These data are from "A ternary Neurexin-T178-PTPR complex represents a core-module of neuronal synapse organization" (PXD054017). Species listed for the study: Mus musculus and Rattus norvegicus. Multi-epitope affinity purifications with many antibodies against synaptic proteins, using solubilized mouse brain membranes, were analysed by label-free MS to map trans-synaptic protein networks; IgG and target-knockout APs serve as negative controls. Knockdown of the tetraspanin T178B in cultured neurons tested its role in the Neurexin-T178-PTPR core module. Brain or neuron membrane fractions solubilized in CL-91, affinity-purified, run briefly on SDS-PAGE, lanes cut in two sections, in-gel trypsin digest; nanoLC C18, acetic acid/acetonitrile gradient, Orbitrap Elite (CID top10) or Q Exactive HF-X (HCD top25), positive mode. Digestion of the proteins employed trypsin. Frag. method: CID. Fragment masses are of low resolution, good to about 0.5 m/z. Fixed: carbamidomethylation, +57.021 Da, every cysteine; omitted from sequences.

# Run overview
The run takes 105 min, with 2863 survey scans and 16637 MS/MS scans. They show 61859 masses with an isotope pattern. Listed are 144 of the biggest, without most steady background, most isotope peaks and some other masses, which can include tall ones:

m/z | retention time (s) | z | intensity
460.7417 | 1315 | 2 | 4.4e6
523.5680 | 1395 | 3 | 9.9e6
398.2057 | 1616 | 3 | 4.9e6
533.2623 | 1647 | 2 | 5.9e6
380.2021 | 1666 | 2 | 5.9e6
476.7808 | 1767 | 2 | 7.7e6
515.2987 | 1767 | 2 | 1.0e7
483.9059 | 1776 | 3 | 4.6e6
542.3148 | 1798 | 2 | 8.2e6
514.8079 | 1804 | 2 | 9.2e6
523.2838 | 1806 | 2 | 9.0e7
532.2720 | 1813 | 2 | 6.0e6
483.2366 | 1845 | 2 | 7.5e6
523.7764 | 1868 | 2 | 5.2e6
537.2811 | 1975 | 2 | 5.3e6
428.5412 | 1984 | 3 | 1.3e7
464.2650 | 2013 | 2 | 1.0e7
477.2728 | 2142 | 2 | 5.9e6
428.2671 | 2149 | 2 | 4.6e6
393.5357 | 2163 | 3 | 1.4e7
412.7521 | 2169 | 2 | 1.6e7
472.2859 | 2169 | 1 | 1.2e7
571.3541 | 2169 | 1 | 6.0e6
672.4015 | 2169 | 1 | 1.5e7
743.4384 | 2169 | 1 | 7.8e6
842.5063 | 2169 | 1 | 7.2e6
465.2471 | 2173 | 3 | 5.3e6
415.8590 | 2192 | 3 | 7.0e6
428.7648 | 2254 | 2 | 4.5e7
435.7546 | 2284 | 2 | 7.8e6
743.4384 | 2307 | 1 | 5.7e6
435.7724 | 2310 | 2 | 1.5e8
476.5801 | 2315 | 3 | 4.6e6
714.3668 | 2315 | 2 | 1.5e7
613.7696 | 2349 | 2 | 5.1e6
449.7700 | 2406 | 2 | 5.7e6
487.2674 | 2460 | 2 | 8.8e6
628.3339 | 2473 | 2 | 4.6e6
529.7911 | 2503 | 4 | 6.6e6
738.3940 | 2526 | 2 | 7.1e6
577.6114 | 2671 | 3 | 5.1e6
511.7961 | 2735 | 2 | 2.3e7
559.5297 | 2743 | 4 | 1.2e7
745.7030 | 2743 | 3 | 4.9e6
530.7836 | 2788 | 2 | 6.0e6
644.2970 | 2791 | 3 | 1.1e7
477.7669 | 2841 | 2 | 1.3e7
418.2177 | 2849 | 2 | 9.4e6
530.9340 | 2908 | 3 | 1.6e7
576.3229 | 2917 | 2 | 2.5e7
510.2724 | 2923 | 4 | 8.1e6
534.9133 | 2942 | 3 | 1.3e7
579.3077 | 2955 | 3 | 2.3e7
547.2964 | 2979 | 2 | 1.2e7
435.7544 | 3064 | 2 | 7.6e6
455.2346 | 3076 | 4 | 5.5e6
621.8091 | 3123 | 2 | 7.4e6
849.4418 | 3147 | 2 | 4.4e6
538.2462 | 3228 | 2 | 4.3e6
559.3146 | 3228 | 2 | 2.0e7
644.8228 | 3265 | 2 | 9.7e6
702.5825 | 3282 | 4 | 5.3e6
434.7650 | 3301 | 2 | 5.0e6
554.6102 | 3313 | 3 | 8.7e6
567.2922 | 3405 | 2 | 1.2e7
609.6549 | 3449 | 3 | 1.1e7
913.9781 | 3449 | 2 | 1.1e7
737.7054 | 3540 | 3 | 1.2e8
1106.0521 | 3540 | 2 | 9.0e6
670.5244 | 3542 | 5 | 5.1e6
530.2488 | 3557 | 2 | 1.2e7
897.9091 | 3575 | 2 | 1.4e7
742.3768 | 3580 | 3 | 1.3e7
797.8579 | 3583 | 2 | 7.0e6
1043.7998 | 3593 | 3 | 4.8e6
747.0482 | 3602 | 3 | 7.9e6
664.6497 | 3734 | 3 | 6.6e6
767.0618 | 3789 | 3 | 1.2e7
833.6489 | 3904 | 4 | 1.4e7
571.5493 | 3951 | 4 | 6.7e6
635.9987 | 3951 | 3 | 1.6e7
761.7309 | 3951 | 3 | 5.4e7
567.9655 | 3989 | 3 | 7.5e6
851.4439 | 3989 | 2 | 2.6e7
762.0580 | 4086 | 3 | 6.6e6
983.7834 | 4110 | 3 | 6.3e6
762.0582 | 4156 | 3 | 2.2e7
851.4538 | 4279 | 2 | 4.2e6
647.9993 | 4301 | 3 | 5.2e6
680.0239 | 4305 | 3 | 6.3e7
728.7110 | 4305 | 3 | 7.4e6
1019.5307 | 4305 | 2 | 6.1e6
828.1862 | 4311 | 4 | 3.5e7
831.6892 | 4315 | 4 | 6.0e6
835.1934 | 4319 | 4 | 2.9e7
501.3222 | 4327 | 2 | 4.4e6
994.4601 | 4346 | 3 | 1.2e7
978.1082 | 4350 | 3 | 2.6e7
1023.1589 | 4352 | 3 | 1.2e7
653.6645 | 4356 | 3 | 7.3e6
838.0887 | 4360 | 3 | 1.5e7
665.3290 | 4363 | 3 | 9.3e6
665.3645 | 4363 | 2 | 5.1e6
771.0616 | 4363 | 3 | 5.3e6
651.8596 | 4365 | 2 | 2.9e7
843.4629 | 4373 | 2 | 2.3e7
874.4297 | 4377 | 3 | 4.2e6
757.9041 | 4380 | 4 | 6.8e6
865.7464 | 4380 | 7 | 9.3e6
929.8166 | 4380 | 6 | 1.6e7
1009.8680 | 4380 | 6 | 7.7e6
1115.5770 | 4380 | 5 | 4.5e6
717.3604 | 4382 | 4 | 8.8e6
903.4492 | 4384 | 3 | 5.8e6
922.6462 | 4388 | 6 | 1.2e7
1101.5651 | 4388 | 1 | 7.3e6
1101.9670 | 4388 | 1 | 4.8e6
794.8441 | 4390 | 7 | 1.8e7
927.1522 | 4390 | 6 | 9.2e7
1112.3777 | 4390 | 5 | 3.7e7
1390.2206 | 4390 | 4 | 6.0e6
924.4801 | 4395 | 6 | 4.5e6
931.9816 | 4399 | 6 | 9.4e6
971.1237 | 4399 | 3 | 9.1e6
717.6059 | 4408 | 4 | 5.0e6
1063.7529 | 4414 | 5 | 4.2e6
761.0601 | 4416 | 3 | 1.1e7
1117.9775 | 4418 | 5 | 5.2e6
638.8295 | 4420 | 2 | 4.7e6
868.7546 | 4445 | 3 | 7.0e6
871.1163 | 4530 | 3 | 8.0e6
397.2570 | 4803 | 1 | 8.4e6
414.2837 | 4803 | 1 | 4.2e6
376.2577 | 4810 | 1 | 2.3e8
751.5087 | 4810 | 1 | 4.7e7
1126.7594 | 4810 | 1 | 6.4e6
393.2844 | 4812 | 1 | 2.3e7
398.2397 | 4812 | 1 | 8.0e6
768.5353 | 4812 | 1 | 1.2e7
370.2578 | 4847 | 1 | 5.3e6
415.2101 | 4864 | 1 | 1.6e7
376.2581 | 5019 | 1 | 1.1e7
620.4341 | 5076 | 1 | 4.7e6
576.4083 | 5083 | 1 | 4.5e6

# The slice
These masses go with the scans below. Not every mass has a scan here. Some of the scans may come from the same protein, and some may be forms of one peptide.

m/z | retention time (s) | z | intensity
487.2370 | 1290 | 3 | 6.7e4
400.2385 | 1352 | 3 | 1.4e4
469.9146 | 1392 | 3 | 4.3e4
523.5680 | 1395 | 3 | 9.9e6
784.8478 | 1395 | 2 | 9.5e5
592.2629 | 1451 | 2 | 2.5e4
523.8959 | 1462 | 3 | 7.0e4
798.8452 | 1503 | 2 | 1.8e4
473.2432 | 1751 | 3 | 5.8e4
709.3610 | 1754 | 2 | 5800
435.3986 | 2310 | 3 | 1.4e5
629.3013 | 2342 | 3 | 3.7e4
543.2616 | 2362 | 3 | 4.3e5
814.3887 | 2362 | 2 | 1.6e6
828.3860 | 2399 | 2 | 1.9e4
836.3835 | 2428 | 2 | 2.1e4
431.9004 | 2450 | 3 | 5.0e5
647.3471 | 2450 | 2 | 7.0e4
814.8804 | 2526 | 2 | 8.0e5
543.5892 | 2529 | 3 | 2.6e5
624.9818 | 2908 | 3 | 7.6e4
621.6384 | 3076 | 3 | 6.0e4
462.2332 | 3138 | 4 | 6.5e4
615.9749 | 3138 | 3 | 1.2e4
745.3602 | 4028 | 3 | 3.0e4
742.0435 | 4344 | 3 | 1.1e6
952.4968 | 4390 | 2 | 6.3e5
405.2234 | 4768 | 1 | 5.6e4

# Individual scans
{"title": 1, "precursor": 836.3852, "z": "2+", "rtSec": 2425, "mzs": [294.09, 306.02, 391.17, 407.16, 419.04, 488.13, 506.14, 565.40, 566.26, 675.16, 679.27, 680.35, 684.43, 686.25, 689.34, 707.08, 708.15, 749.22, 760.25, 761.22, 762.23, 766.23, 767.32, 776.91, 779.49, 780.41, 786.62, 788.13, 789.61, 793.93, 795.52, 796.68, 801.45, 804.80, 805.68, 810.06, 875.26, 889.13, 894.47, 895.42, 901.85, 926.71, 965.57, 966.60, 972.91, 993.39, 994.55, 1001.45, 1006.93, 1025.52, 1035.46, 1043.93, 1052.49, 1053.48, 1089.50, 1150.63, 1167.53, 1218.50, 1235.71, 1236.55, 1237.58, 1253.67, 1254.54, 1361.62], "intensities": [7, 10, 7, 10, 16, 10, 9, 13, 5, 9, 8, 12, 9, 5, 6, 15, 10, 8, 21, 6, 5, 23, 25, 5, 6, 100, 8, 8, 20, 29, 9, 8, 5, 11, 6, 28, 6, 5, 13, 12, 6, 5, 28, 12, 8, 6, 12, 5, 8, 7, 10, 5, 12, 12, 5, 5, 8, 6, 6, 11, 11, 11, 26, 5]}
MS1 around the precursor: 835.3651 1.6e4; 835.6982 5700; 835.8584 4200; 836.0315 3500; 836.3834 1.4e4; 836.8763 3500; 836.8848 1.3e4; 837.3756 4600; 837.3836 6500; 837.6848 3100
Best hit: [Formyl]-NYISNSAQSNGTLM[Oxidation]K - 0.85
Source protein: Neurexin-3 (Nrxn3, Q6P9K9)
Fragment annotation: [(294.09, "y2+"), (306.02, "b2+"), (391.17, "a3+"), (407.16, "y3+"), (419.04, "b3+"), (488.13, "b4-H2O+"), (506.14, "b4+"), (565.40, "y5+"), (566.26, "y5+ isotope"), (679.27, "y6+ or a6+"), (689.34, "b6-H2O+"), (707.08, "b6+"), (760.25, "b7-H2O+"), (766.23, "y7+"), (894.47, "y8+"), (965.57, "y9+"), (966.60, "y9+ isotope"), (993.39, "b9+"), (1035.46, "y10-NH3+"), (1052.49, "y10+"), (1089.50, "b10-H2O+"), (1235.71, "y12-H2O+"), (1236.55, "y12-NH3+"), (1237.58, "y12-NH3+ isotope"), (1253.67, "y12+"), (1361.62, "b13-NH3+")]

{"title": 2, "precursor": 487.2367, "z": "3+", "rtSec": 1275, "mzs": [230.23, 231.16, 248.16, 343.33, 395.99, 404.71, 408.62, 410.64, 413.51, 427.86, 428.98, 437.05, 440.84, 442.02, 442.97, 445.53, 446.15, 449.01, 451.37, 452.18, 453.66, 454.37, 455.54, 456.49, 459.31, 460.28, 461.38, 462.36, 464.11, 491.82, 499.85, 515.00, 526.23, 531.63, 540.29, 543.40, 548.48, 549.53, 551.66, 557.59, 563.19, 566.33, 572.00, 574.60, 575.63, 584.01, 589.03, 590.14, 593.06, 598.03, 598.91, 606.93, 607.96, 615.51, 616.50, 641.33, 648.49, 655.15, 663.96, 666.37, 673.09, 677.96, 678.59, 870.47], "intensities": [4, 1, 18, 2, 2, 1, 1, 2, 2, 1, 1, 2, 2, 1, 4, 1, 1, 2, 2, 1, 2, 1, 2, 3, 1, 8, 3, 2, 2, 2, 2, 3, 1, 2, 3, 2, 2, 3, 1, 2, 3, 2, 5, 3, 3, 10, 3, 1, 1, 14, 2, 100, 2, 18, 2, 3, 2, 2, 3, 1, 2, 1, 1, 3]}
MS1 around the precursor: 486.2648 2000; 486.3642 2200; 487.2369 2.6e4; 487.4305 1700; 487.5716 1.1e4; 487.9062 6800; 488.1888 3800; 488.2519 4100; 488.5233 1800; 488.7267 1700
Best hit: DN[Deamidated]SNTHSLKVDTK - 0.90; alternatively DNSN[Deamidated]THSLKVDTK - 0.10
Same sequence; the site is what is uncertain.
Source protein: Neurexin-3 (Nrxn3, Q07310, Rattus norvegicus)
Fragment annotation, taking the likeliest candidate: [(230.23, "y2-H2O+"), (248.16, "y2+"), (499.85, "b9++"), (549.53, "b10++"), (572.00, "y10++"), (598.03, "b11-H2O++"), (606.93, "b11++"), (615.51, "y11++"), (870.47, "b8+")]

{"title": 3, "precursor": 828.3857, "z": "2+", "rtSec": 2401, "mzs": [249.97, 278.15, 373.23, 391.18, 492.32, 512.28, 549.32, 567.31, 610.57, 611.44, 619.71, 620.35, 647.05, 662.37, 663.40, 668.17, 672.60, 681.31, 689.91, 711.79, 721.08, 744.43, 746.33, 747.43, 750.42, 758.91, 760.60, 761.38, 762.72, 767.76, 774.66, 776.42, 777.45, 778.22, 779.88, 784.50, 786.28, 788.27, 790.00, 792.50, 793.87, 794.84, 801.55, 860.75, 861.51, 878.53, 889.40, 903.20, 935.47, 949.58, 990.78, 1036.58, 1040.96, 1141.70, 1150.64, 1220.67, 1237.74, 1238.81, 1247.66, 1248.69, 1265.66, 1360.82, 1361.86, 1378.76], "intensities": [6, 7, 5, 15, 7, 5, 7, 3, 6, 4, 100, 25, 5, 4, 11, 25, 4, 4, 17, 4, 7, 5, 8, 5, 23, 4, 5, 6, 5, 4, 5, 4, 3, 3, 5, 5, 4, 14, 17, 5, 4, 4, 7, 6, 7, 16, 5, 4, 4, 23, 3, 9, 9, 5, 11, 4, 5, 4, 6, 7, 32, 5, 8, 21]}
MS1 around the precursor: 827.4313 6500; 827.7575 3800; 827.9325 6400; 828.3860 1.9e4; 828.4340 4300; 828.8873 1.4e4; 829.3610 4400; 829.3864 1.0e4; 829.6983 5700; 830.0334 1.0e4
Best hit: unassigned

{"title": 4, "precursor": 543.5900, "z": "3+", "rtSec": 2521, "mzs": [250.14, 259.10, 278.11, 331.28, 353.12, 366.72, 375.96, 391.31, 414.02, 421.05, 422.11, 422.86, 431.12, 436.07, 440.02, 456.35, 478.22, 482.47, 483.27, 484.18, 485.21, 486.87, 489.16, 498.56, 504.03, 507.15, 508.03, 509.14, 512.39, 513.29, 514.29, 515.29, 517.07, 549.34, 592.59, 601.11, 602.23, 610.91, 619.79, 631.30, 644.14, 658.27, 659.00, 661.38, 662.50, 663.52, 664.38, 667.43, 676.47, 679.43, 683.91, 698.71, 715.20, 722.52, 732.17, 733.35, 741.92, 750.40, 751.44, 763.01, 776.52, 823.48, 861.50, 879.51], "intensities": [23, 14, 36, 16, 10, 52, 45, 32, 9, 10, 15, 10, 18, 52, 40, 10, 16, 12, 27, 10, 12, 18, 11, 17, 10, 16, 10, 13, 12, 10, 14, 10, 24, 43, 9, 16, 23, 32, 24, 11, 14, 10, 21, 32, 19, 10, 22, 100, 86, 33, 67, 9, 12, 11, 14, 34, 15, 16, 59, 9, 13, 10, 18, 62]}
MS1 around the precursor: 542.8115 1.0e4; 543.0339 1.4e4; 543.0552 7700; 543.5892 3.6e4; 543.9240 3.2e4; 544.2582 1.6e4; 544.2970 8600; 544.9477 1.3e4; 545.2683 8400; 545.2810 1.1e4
Best hit: NYISNSAQSN[Deamidated]GTLMK - 0.99
Source protein: Neurexin-3 (Nrxn3, Q6P9K9)
Fragment annotation: [(250.14, "a2+"), (278.11, "b2+ or y2+"), (366.72, "b7-H2O++"), (375.96, "b7++"), (391.31, "y3+"), (440.02, "b8++"), (478.22, "b4+"), (483.27, "b9++"), (549.34, "y5+"), (610.91, "b12-H2O++ or y12-H2O++"), (619.79, "b12++ or y12++"), (661.38, "b6-H2O+"), (664.38, "y6+"), (667.43, "b13-H2O++ or y13-H2O++"), (676.47, "y13++ or b13++"), (679.43, "b6+"), (741.92, "b14++"), (750.40, "b7+"), (751.44, "y7+"), (879.51, "y8+")]

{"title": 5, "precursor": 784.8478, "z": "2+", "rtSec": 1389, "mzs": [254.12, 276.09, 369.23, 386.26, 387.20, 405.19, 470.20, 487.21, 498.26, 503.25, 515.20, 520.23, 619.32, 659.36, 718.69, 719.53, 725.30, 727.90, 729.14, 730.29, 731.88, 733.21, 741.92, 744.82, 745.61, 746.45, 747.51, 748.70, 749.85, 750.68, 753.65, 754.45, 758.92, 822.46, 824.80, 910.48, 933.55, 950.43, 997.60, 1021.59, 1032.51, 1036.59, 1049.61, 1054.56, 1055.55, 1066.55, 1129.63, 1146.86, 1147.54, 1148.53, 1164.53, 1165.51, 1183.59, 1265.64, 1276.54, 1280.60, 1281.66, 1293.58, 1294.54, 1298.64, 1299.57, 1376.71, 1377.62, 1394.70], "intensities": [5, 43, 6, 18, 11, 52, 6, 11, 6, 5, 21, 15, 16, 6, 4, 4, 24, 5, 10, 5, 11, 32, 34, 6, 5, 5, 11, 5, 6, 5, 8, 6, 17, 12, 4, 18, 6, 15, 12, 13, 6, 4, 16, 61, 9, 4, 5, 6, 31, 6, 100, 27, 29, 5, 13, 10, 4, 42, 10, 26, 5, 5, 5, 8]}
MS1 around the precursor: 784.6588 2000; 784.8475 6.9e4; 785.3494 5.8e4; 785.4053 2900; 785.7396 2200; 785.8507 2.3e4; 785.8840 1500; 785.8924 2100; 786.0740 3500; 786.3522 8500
Best hit: NRDEGSYQVDETR - 0.99
Source protein: Neurexin-3 (Nrxn3, Q6P9K9)
Fragment annotation: [(254.12, "b2-NH3+"), (276.09, "y2+"), (369.23, "b3-NH3+"), (386.26, "b3+"), (405.19, "y3+"), (487.21, "a4+"), (498.26, "b4-NH3+"), (503.25, "y4-NH3+"), (515.20, "b4+"), (520.23, "y4+"), (619.32, "y5+"), (659.36, "b6+"), (727.90, "y12++"), (747.51, "y6+"), (748.70, "y6+ isotope"), (822.46, "b7+"), (910.48, "y7+"), (933.55, "b8-NH3+"), (950.43, "b8+"), (997.60, "y8+"), (1032.51, "b9-NH3+"), (1036.59, "y9-H2O+"), (1049.61, "b9+"), (1054.56, "y9+"), (1055.55, "y9+ isotope"), (1147.54, "b10-NH3+"), (1148.53, "b10-NH3+ isotope"), (1164.53, "b10+"), (1183.59, "y10+"), (1265.64, "a11+"), (1276.54, "b11-NH3+"), (1280.60, "y11-H2O+"), (1293.58, "b11+"), (1294.54, "b11+ isotope"), (1298.64, "y11+"), (1299.57, "y11+ isotope"), (1376.71, "b12-H2O+"), (1394.70, "b12+")]

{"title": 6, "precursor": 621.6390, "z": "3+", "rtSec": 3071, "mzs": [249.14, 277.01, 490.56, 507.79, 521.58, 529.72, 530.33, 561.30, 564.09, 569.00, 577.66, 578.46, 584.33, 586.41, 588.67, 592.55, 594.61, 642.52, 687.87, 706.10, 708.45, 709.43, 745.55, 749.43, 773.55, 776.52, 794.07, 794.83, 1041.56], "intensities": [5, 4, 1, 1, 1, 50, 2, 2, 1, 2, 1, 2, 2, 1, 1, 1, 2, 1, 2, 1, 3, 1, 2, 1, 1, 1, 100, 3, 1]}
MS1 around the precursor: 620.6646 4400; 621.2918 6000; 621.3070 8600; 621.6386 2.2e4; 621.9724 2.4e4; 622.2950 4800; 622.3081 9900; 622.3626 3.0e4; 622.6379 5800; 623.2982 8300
Best hit: LEFHN[Deamidated]IETGIM[Oxidation]TERR - 0.35
Source protein: Neurexin-2 (Nrxn2, E9Q7X7), if the peptide is right
Fragment annotation: [(708.45, "y5+"), (709.43, "y5+ isotope")]

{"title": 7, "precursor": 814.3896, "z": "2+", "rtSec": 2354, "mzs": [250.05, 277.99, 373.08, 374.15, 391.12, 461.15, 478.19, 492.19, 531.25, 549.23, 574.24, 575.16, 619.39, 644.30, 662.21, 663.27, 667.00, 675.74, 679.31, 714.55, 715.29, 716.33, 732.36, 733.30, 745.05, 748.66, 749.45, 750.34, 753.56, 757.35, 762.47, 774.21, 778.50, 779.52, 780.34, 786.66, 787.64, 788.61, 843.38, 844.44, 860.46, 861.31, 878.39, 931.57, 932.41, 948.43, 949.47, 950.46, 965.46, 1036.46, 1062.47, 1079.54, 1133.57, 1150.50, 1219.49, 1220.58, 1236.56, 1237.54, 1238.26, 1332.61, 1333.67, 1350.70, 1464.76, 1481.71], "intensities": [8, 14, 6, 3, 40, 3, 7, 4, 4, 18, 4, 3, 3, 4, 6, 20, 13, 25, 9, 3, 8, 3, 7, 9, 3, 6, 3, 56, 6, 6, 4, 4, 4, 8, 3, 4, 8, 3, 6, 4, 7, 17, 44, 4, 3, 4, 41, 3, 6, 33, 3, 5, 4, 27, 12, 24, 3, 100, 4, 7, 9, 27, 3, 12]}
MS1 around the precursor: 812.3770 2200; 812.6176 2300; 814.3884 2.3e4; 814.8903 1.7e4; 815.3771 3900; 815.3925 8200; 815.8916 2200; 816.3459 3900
Relative to scan 4, the neutral mass is about 0.98 Da lighter. Recurring here: that scan's b4+, b6+ and y5+.
Best hit: NYISNSAQSNGTLMK - 0.99
Source protein: Neurexin-3 (Nrxn3, Q6P9K9)
Fragment annotation: [(250.05, "a2+"), (277.99, "b2+ or y2+"), (373.08, "b3-H2O+"), (391.12, "b3+ or y3+"), (461.15, "b4-NH3+"), (478.19, "b4+"), (492.19, "y4+"), (531.25, "y5-H2O+"), (549.23, "y5+"), (574.24, "b5-H2O+"), (619.39, "y12++"), (662.21, "b6-NH3+"), (663.27, "y6+"), (667.00, "y13-H2O++"), (675.74, "y13++"), (679.31, "b6+"), (733.30, "b7-NH3+ or y7-NH3+"), (750.34, "y7+"), (757.35, "y14++"), (861.31, "b8-NH3+"), (878.39, "y8+"), (931.57, "y9-H2O+"), (948.43, "b9-NH3+"), (949.47, "y9+"), (950.46, "y9+ isotope"), (965.46, "b9+"), (1036.46, "y10+"), (1062.47, "b10-NH3+"), (1079.54, "b10+"), (1133.57, "y11-NH3+"), (1150.50, "y11+"), (1219.49, "b12-H2O+ or y12-H2O+"), (1220.58, "y12-NH3+ or b12-NH3+"), (1237.54, "y12+"), (1333.67, "y13-NH3+ or b13-NH3+"), (1350.70, "y13+"), (1481.71, "b14+")]

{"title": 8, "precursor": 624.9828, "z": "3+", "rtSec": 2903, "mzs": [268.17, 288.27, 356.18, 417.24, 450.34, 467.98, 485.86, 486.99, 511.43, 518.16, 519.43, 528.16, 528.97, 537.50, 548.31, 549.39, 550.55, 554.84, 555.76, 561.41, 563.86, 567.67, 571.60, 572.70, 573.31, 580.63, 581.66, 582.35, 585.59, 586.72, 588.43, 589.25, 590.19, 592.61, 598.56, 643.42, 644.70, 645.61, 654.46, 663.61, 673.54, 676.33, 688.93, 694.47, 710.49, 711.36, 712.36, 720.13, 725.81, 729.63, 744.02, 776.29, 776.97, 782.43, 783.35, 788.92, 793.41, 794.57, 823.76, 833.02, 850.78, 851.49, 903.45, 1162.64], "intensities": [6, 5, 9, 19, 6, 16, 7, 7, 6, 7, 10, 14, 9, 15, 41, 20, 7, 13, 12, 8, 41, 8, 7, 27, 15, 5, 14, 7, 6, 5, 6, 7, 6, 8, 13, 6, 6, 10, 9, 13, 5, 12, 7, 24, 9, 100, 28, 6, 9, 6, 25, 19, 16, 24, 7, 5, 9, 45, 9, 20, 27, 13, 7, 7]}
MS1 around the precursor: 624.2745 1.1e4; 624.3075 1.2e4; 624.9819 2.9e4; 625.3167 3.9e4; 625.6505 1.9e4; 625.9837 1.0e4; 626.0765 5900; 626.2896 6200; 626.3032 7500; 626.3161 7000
Best hit: ATLTVDKSSSTAYMELR - 0.95
Source protein: Immunoglobulin heavy variable V1-18 (Ighv1-18, A0A0A6YXN4)
Fragment annotation: [(268.17, "b3-H2O+"), (288.27, "y2+"), (356.18, "y5++ or b7-H2O++"), (417.24, "y3+"), (485.86, "y8++"), (537.50, "b11-H2O++"), (548.31, "y4+"), (549.39, "y4+ isotope"), (563.86, "y10-H2O++"), (572.70, "y10++ or b12-H2O++"), (581.66, "b12++"), (654.46, "b13-H2O++"), (663.61, "b13++"), (694.47, "y12++"), (711.36, "y5+"), (712.36, "y5+ isotope"), (729.63, "b7+"), (744.02, "y13++"), (782.43, "y6+"), (783.35, "y6+ isotope"), (793.41, "b15++"), (794.57, "y14++"), (850.78, "y15++"), (903.45, "b9+"), (1162.64, "b12+")]

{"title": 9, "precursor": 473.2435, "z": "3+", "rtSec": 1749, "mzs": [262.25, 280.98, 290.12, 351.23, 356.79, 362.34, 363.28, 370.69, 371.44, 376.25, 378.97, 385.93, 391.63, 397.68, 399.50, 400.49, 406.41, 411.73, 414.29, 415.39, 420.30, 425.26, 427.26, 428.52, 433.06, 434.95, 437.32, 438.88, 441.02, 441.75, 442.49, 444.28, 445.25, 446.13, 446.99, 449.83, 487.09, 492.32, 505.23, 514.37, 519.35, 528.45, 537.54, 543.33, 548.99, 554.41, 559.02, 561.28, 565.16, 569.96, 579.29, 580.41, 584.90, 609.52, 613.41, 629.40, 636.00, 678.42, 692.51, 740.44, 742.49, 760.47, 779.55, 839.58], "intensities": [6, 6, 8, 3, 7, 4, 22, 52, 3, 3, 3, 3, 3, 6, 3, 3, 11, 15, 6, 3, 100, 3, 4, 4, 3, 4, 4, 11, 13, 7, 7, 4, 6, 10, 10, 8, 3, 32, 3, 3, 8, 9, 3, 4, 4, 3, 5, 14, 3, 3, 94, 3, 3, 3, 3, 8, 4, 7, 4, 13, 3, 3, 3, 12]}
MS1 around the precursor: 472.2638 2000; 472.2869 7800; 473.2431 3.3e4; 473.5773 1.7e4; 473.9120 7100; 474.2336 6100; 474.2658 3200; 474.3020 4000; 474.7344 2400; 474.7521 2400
Best hit: RFM[Oxidation]KM[Oxidation]LHAHSK - 0.90
Source protein: Cobl-like 1 (Cobll1, B1AZ20)
Fragment annotation: [(420.30, "y7++ or b6++"), (561.28, "b4-H2O+ or y5-H2O+"), (579.29, "y5+ or b4+"), (692.51, "y6+"), (839.58, "y7+ or b6+")]

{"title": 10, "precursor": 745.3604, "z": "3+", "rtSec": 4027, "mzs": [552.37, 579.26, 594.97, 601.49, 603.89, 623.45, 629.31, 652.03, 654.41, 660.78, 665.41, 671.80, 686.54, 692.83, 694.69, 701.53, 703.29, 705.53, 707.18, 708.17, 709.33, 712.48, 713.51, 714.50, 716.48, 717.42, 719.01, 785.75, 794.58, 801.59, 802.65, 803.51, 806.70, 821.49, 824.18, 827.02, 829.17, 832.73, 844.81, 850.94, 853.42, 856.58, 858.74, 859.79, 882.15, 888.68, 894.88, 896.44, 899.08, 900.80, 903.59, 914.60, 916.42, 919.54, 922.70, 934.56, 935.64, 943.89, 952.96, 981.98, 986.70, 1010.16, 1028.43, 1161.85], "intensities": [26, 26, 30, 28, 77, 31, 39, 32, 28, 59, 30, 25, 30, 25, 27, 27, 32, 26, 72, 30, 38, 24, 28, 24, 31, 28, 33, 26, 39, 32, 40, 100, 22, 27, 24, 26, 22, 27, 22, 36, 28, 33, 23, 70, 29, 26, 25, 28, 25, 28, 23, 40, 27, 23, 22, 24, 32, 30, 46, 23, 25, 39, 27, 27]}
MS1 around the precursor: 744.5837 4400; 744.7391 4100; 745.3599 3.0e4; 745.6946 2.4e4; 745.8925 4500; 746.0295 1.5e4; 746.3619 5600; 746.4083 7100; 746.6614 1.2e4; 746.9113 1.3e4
Best hit: SLEWIGDINPNN[Deamidated]GGTIYNQK - 0.75; alternatively SLEWIGDINPN[Deamidated]NGGTIYNQK - 0.10
Same sequence; the site is what is uncertain.
Source protein: Immunoglobulin heavy variable V1-18 (Ighv1-18, A0A0A6YXN4)
Fragment annotation, taking the likeliest candidate: [(552.37, "y4+"), (603.89, "y11++"), (629.31, "b5+"), (660.78, "y12++"), (665.41, "y5+"), (686.54, "b6+"), (785.75, "b15++"), (801.59, "b7+"), (803.51, "y15++"), (896.44, "b8-H2O+"), (914.60, "b8+"), (952.96, "y17++"), (1028.43, "b9+")]

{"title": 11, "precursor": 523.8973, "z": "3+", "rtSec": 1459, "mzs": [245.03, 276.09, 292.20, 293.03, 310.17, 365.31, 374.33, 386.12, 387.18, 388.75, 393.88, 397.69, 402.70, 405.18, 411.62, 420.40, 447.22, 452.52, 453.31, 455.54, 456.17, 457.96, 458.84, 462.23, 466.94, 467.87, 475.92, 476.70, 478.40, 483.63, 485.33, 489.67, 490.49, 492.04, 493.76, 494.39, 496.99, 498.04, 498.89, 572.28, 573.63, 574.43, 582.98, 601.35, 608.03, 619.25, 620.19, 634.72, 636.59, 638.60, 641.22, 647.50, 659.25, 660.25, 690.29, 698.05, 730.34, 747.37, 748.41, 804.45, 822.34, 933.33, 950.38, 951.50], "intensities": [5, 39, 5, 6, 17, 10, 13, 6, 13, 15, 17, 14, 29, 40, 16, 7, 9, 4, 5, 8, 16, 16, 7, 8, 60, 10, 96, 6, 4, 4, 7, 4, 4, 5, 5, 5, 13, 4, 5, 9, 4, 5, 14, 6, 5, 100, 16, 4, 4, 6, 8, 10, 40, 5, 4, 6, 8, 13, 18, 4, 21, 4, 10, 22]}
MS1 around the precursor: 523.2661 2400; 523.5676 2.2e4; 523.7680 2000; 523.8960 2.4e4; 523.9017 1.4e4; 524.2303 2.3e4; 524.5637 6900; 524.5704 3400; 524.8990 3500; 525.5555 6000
Relative to scan 5, the neutral mass is about 0.99 Da heavier. Shared peaks include that scan's b3+, b6+, b7+, y2+, y3+ and y5+.
Best hit: NRDEGSYQ[Deamidated]VDETR - 0.70; alternatively NRDEGSYQVDETR selected as M+1 - 0.25
The extra dalton could be deamidation or an isotope peak.
Source protein: Neurexin-3 (Nrxn3, Q6P9K9)
Fragment annotation, taking the likeliest candidate: [(276.09, "y2+"), (310.17, "y5++"), (386.12, "b3+"), (387.18, "y3-H2O+"), (402.70, "b7-H2O++"), (405.18, "y3+"), (411.62, "b7++"), (447.22, "y7-H2O++"), (456.17, "y7++"), (475.92, "b8++"), (572.28, "b5+"), (601.35, "y5-H2O+"), (619.25, "y5+"), (620.19, "y5+ isotope"), (659.25, "b6+"), (660.25, "b6+ isotope"), (730.34, "y6-H2O+"), (748.41, "y6+"), (822.34, "b7+"), (933.33, "b8-H2O+"), (951.50, "b8+")]

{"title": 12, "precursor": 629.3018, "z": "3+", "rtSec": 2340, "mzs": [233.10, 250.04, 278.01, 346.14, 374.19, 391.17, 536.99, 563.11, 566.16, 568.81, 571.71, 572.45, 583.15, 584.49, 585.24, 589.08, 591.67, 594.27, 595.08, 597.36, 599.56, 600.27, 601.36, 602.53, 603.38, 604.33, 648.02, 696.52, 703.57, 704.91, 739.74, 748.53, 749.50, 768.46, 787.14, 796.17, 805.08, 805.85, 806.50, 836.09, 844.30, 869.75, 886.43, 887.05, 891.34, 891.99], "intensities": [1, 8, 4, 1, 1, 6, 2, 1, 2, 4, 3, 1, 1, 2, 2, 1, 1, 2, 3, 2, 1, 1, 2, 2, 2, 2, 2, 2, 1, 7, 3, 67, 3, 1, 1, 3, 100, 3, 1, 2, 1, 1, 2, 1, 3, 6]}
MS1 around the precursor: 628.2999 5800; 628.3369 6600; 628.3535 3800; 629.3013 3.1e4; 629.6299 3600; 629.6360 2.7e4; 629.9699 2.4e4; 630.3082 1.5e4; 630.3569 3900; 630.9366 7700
Best hit: NYISNSAQSN[Deamidated]GTLMKEK - 0.85; alternatively NYISNSAQ[Deamidated]SNGTLMKEK - 0.10
Same sequence; the site is what is uncertain.
Source protein: Neurexin-3 (Nrxn3, Q6P9K9)
Fragment annotation, taking the likeliest candidate: [(250.04, "a2+"), (278.01, "b2+"), (391.17, "b3+"), (568.81, "y10++"), (648.02, "y12++"), (704.91, "y13++"), (748.53, "y14++"), (805.08, "y15++")]

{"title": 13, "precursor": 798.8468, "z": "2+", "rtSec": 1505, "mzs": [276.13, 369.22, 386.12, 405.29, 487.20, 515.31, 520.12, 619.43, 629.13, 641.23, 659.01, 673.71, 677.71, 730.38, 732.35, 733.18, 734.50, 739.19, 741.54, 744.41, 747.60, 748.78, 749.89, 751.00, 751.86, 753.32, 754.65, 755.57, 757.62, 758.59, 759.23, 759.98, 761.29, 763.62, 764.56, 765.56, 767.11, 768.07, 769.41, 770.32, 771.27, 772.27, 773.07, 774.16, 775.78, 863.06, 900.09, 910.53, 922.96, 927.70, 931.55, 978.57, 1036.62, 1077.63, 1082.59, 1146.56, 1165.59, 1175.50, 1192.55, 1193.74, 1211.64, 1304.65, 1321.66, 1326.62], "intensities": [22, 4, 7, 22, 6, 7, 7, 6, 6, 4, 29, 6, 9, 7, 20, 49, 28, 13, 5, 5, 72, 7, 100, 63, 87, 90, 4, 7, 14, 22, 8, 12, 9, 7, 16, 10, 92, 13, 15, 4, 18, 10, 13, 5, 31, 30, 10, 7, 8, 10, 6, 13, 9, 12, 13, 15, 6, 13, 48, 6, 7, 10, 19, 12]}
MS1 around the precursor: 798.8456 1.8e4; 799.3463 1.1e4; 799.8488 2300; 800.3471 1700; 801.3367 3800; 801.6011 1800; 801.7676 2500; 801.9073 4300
Relative to scan 5, the neutral mass is about 28.00 Da heavier. Shared peaks include scan 5's b4+, y2+, y3+, y5+, y6+ and y7+. Moved by the same mass: that scan's b8+ to 978.57, b9+ to 1077.63, b10+ to 1192.55, b11+ to 1321.66, y9+ to 1082.59.
Best hit: NRDEGS[Formyl]YQVDETR - 0.80
Source protein: Neurexin-3 (Nrxn3, Q6P9K9), if the peptide is right
Fragment annotation: [(276.13, "y2+"), (369.22, "b3-NH3+"), (405.29, "y3+"), (487.20, "a4+"), (515.31, "b4+"), (619.43, "y5+"), (730.38, "y6-NH3+"), (747.60, "y6+"), (748.78, "y6+ isotope"), (910.53, "y7+"), (978.57, "b8+"), (1077.63, "b9+"), (1082.59, "y9+"), (1175.50, "b10-NH3+"), (1192.55, "b10+"), (1211.64, "y10+"), (1304.65, "b11-NH3+"), (1321.66, "b11+"), (1326.62, "y11+")]

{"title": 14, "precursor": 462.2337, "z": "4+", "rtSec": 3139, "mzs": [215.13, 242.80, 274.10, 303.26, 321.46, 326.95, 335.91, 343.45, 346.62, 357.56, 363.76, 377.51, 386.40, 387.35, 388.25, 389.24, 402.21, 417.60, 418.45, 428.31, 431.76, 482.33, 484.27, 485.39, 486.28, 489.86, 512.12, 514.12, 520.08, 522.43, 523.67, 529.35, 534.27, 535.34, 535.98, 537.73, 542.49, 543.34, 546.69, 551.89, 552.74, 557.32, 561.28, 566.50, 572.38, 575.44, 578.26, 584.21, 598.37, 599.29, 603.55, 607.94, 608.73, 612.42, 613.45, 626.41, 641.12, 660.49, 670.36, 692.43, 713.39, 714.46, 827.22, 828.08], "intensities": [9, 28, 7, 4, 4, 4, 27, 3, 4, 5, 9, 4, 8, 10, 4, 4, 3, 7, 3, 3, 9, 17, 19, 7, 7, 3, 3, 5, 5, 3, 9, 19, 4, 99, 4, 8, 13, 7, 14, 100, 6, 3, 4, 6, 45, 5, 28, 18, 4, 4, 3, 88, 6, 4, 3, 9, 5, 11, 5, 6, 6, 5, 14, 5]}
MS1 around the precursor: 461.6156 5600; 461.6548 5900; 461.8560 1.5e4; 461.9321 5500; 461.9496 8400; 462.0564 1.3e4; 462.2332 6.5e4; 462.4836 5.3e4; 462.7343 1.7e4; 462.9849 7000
Best hit: LEFHNIETGIMTERR - 0.90
Source protein: Neurexin-2 (Nrxn2, E9Q7X7)
Fragment annotation: [(215.13, "a2+"), (431.76, "y7++"), (482.33, "y8++"), (535.34, "y13+++"), (546.69, "y9++"), (561.28, "y4+"), (578.26, "b10++ or y14+++"), (660.49, "y11++"), (692.43, "y5+")]

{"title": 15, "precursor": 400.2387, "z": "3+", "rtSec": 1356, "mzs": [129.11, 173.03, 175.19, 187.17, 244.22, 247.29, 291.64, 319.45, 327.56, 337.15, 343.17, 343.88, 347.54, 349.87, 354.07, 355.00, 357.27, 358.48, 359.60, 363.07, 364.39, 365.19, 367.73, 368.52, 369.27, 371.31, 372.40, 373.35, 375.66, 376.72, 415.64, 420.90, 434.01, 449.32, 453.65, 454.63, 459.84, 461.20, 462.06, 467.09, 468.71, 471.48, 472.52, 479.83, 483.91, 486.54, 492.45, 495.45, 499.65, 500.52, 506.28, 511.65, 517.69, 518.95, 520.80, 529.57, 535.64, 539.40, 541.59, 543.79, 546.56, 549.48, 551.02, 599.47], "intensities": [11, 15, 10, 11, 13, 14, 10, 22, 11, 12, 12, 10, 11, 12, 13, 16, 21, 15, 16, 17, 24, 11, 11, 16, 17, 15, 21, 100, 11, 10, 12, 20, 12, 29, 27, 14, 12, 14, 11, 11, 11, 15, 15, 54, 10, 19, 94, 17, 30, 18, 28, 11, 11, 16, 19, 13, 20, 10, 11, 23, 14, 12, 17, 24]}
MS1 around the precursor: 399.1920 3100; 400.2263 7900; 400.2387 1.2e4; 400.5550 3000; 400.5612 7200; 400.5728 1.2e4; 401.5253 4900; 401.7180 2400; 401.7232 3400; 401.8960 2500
Best hit: EKDIVKLPEK - 0.90
Source protein: Inactive ubiquitin thioesterase OTULINL (Otulinl, Q3TVP5)
Fragment annotation: [(373.35, "y3+ or b3+"), (471.48, "y8++"), (486.54, "y4+ or b4+"), (535.64, "y9++")]

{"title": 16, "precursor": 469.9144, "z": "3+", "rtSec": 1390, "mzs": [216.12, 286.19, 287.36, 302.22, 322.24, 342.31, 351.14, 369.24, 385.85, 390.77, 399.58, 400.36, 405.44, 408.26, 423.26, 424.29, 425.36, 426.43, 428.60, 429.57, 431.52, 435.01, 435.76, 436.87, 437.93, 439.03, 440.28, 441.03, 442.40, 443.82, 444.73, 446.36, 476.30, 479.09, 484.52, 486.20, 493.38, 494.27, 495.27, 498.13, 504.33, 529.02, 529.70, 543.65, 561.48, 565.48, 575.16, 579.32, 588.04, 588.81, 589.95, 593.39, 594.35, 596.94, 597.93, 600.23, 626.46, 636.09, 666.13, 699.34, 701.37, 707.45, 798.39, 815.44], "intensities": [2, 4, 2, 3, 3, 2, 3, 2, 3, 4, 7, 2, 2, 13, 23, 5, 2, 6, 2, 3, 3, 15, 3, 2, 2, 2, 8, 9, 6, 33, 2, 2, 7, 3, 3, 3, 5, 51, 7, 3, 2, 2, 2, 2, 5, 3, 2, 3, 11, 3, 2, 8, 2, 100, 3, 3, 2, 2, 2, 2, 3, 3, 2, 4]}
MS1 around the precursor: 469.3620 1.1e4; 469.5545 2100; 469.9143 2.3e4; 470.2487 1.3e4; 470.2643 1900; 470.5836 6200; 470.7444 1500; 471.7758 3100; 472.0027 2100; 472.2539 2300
Best hit: SKAREENVATFR - 0.99
Source protein: Neurexin-3 (Nrxn3, Q07310, Rattus norvegicus)
Fragment annotation: [(216.12, "b2+"), (322.24, "y2+"), (408.26, "b7++"), (423.26, "y3+"), (424.29, "y3+ isotope"), (435.01, "y11-H2O+++"), (441.03, "y11+++"), (494.27, "y4+"), (495.27, "y4+ isotope"), (588.04, "y10-H2O++"), (593.39, "y5+"), (594.35, "y5+ isotope"), (596.94, "y10++"), (701.37, "b6+"), (707.45, "y6+"), (815.44, "b7+")]

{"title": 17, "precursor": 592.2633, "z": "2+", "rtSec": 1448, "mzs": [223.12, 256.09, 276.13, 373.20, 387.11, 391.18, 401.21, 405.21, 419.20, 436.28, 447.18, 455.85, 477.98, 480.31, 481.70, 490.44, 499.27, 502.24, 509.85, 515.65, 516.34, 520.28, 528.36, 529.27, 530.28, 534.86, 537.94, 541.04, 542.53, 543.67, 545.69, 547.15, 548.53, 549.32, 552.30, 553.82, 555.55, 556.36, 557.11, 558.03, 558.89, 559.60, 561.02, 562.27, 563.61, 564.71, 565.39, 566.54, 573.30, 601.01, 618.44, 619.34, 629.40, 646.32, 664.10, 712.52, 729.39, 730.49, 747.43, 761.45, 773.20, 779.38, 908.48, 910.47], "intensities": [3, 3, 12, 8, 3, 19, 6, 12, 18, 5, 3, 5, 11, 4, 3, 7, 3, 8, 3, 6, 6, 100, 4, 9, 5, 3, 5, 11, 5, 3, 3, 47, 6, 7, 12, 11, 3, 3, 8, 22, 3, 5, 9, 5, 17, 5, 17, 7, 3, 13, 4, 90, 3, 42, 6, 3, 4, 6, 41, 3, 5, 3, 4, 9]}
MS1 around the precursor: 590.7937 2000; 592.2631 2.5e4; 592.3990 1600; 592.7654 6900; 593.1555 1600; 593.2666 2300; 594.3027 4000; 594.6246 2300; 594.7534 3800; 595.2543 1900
Relative to scan 5, this peptide measures about 385.17 Da lighter. The peaks in common include scan 5's y2+, y3+, y4+, y5+, y6+ and y7+. Moved by the same mass: that scan's b8+ to 565.39 (b5+ here), b10+ to 779.38 (b7+ here), b11+ to 908.48 (b8+ here).
Best hit: EGSYQVDETR - 0.99
Source protein: Neurexin-3 (Nrxn3, Q6P9K9)
Fragment annotation: [(256.09, "b3-H2O+"), (276.13, "y2+"), (405.21, "y3+"), (419.20, "b4-H2O+"), (502.24, "y4-H2O+"), (520.28, "y4+"), (565.39, "b5+"), (566.54, "b5+ isotope"), (619.34, "y5+"), (646.32, "b6-H2O+"), (729.39, "y6-H2O+"), (747.43, "y6+"), (779.38, "b7+"), (908.48, "b8+"), (910.47, "y7+")]

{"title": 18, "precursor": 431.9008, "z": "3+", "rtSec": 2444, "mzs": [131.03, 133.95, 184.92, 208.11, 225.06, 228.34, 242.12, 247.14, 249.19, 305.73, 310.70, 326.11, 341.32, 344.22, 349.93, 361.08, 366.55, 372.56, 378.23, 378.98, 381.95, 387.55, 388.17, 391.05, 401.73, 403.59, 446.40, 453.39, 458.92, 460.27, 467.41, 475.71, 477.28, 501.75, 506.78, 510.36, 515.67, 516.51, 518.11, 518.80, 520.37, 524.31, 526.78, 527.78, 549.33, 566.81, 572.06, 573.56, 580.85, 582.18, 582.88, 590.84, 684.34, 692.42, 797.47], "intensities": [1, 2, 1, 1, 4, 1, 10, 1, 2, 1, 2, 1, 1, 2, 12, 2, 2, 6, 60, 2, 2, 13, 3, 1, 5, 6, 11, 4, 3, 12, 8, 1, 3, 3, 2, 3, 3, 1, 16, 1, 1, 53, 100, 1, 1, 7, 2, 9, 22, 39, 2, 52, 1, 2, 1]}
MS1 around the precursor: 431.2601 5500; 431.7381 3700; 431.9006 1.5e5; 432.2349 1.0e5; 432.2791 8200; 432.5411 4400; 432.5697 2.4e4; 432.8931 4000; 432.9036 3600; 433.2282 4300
Best hit: IQVRLGEHNID - 0.95
Source protein: Trypsin (P00761, Sus scrofa), a common contaminant
Fragment annotation: [(133.95, "y1+"), (225.06, "b2-NH3+"), (242.12, "b2+"), (349.93, "b9+++"), (361.08, "y3+"), (387.55, "b10+++"), (467.41, "b8++"), (477.28, "y8++"), (518.11, "y9-H2O++ or y9-NH3++"), (524.31, "b9++"), (526.78, "y9++"), (580.85, "b10++"), (590.84, "y10++")]

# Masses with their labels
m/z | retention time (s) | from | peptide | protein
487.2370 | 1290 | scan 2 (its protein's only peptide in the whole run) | DN[Deamidated]SNTHSLKVDTK (site uncertain) | Nrxn3 (rests on one peptide)
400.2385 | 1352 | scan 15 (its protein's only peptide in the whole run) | EKDIVKLPEK | Otulinl (rests on one peptide)
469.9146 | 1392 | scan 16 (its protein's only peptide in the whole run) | SKAREENVATFR | Nrxn3 (rests on one peptide)
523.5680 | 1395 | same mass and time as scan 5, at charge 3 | NRDEGSYQVDETR | Nrxn3
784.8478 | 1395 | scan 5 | NRDEGSYQVDETR | Nrxn3
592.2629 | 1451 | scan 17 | EGSYQVDETR | Nrxn3
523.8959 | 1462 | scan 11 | NRDEGSYQ[Deamidated]VDETR (uncertain) | Nrxn3
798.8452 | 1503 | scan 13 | NRDEGS[Formyl]YQVDETR (uncertain) | Nrxn3, if the peptide is right
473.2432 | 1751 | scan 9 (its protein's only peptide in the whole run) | RFM[Oxidation]KM[Oxidation]LHAHSK | Cobll1 (rests on one peptide)
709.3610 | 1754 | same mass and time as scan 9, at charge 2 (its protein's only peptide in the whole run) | RFM[Oxidation]KM[Oxidation]LHAHSK | Cobll1 (rests on one peptide)
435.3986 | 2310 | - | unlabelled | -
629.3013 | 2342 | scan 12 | NYISNSAQSN[Deamidated]GTLMKEK (site uncertain) | Nrxn3
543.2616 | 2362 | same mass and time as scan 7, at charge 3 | NYISNSAQSNGTLMK | Nrxn3
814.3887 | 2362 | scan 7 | NYISNSAQSNGTLMK | Nrxn3
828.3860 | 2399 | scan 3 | unlabelled | -
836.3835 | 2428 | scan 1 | [Formyl]-NYISNSAQSNGTLM[Oxidation]K | Nrxn3
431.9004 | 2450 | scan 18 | IQVRLGEHNID | Trypsin (P00761) of Sus scrofa, a contaminant
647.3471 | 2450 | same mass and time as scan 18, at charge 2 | IQVRLGEHNID | Trypsin (P00761) of Sus scrofa, a contaminant
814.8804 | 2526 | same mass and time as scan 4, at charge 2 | NYISNSAQSN[Deamidated]GTLMK | Nrxn3
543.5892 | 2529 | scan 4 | NYISNSAQSN[Deamidated]GTLMK | Nrxn3
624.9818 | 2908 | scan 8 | ATLTVDKSSSTAYMELR | Ighv1-18
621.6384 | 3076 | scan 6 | LEFHN[Deamidated]IETGIM[Oxidation]TERR (only a guess) | Nrxn2, if the peptide is right
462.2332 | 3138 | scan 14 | LEFHNIETGIMTERR | Nrxn2
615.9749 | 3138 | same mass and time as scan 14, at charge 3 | LEFHNIETGIMTERR | Nrxn2
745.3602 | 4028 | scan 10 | SLEWIGDINPNN[Deamidated]GGTIYNQK (site uncertain) | Ighv1-18
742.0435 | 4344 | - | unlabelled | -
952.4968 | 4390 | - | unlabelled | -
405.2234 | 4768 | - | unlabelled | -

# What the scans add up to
- Scans 1, 4, 5, 7, 11, 12 and 17: 4 peptides of Neurexin-3 (Nrxn3, Q6P9K9). These scans cover residues 1522-1551 of its 1571 residues. Scan 13 may belong here too.
- Scans 2 and 16: 2 peptides of Neurexin-3 (Nrxn3, Q07310, Rattus norvegicus). These scans cover residues 255-266 and 966-978 of its 1578 residues.
- Scans 8 and 10: 2 peptides of Immunoglobulin heavy variable V1-18 (Ighv1-18, A0A0A6YXN4). These scans cover residues 63-82 and 87-103 of its 117 residues.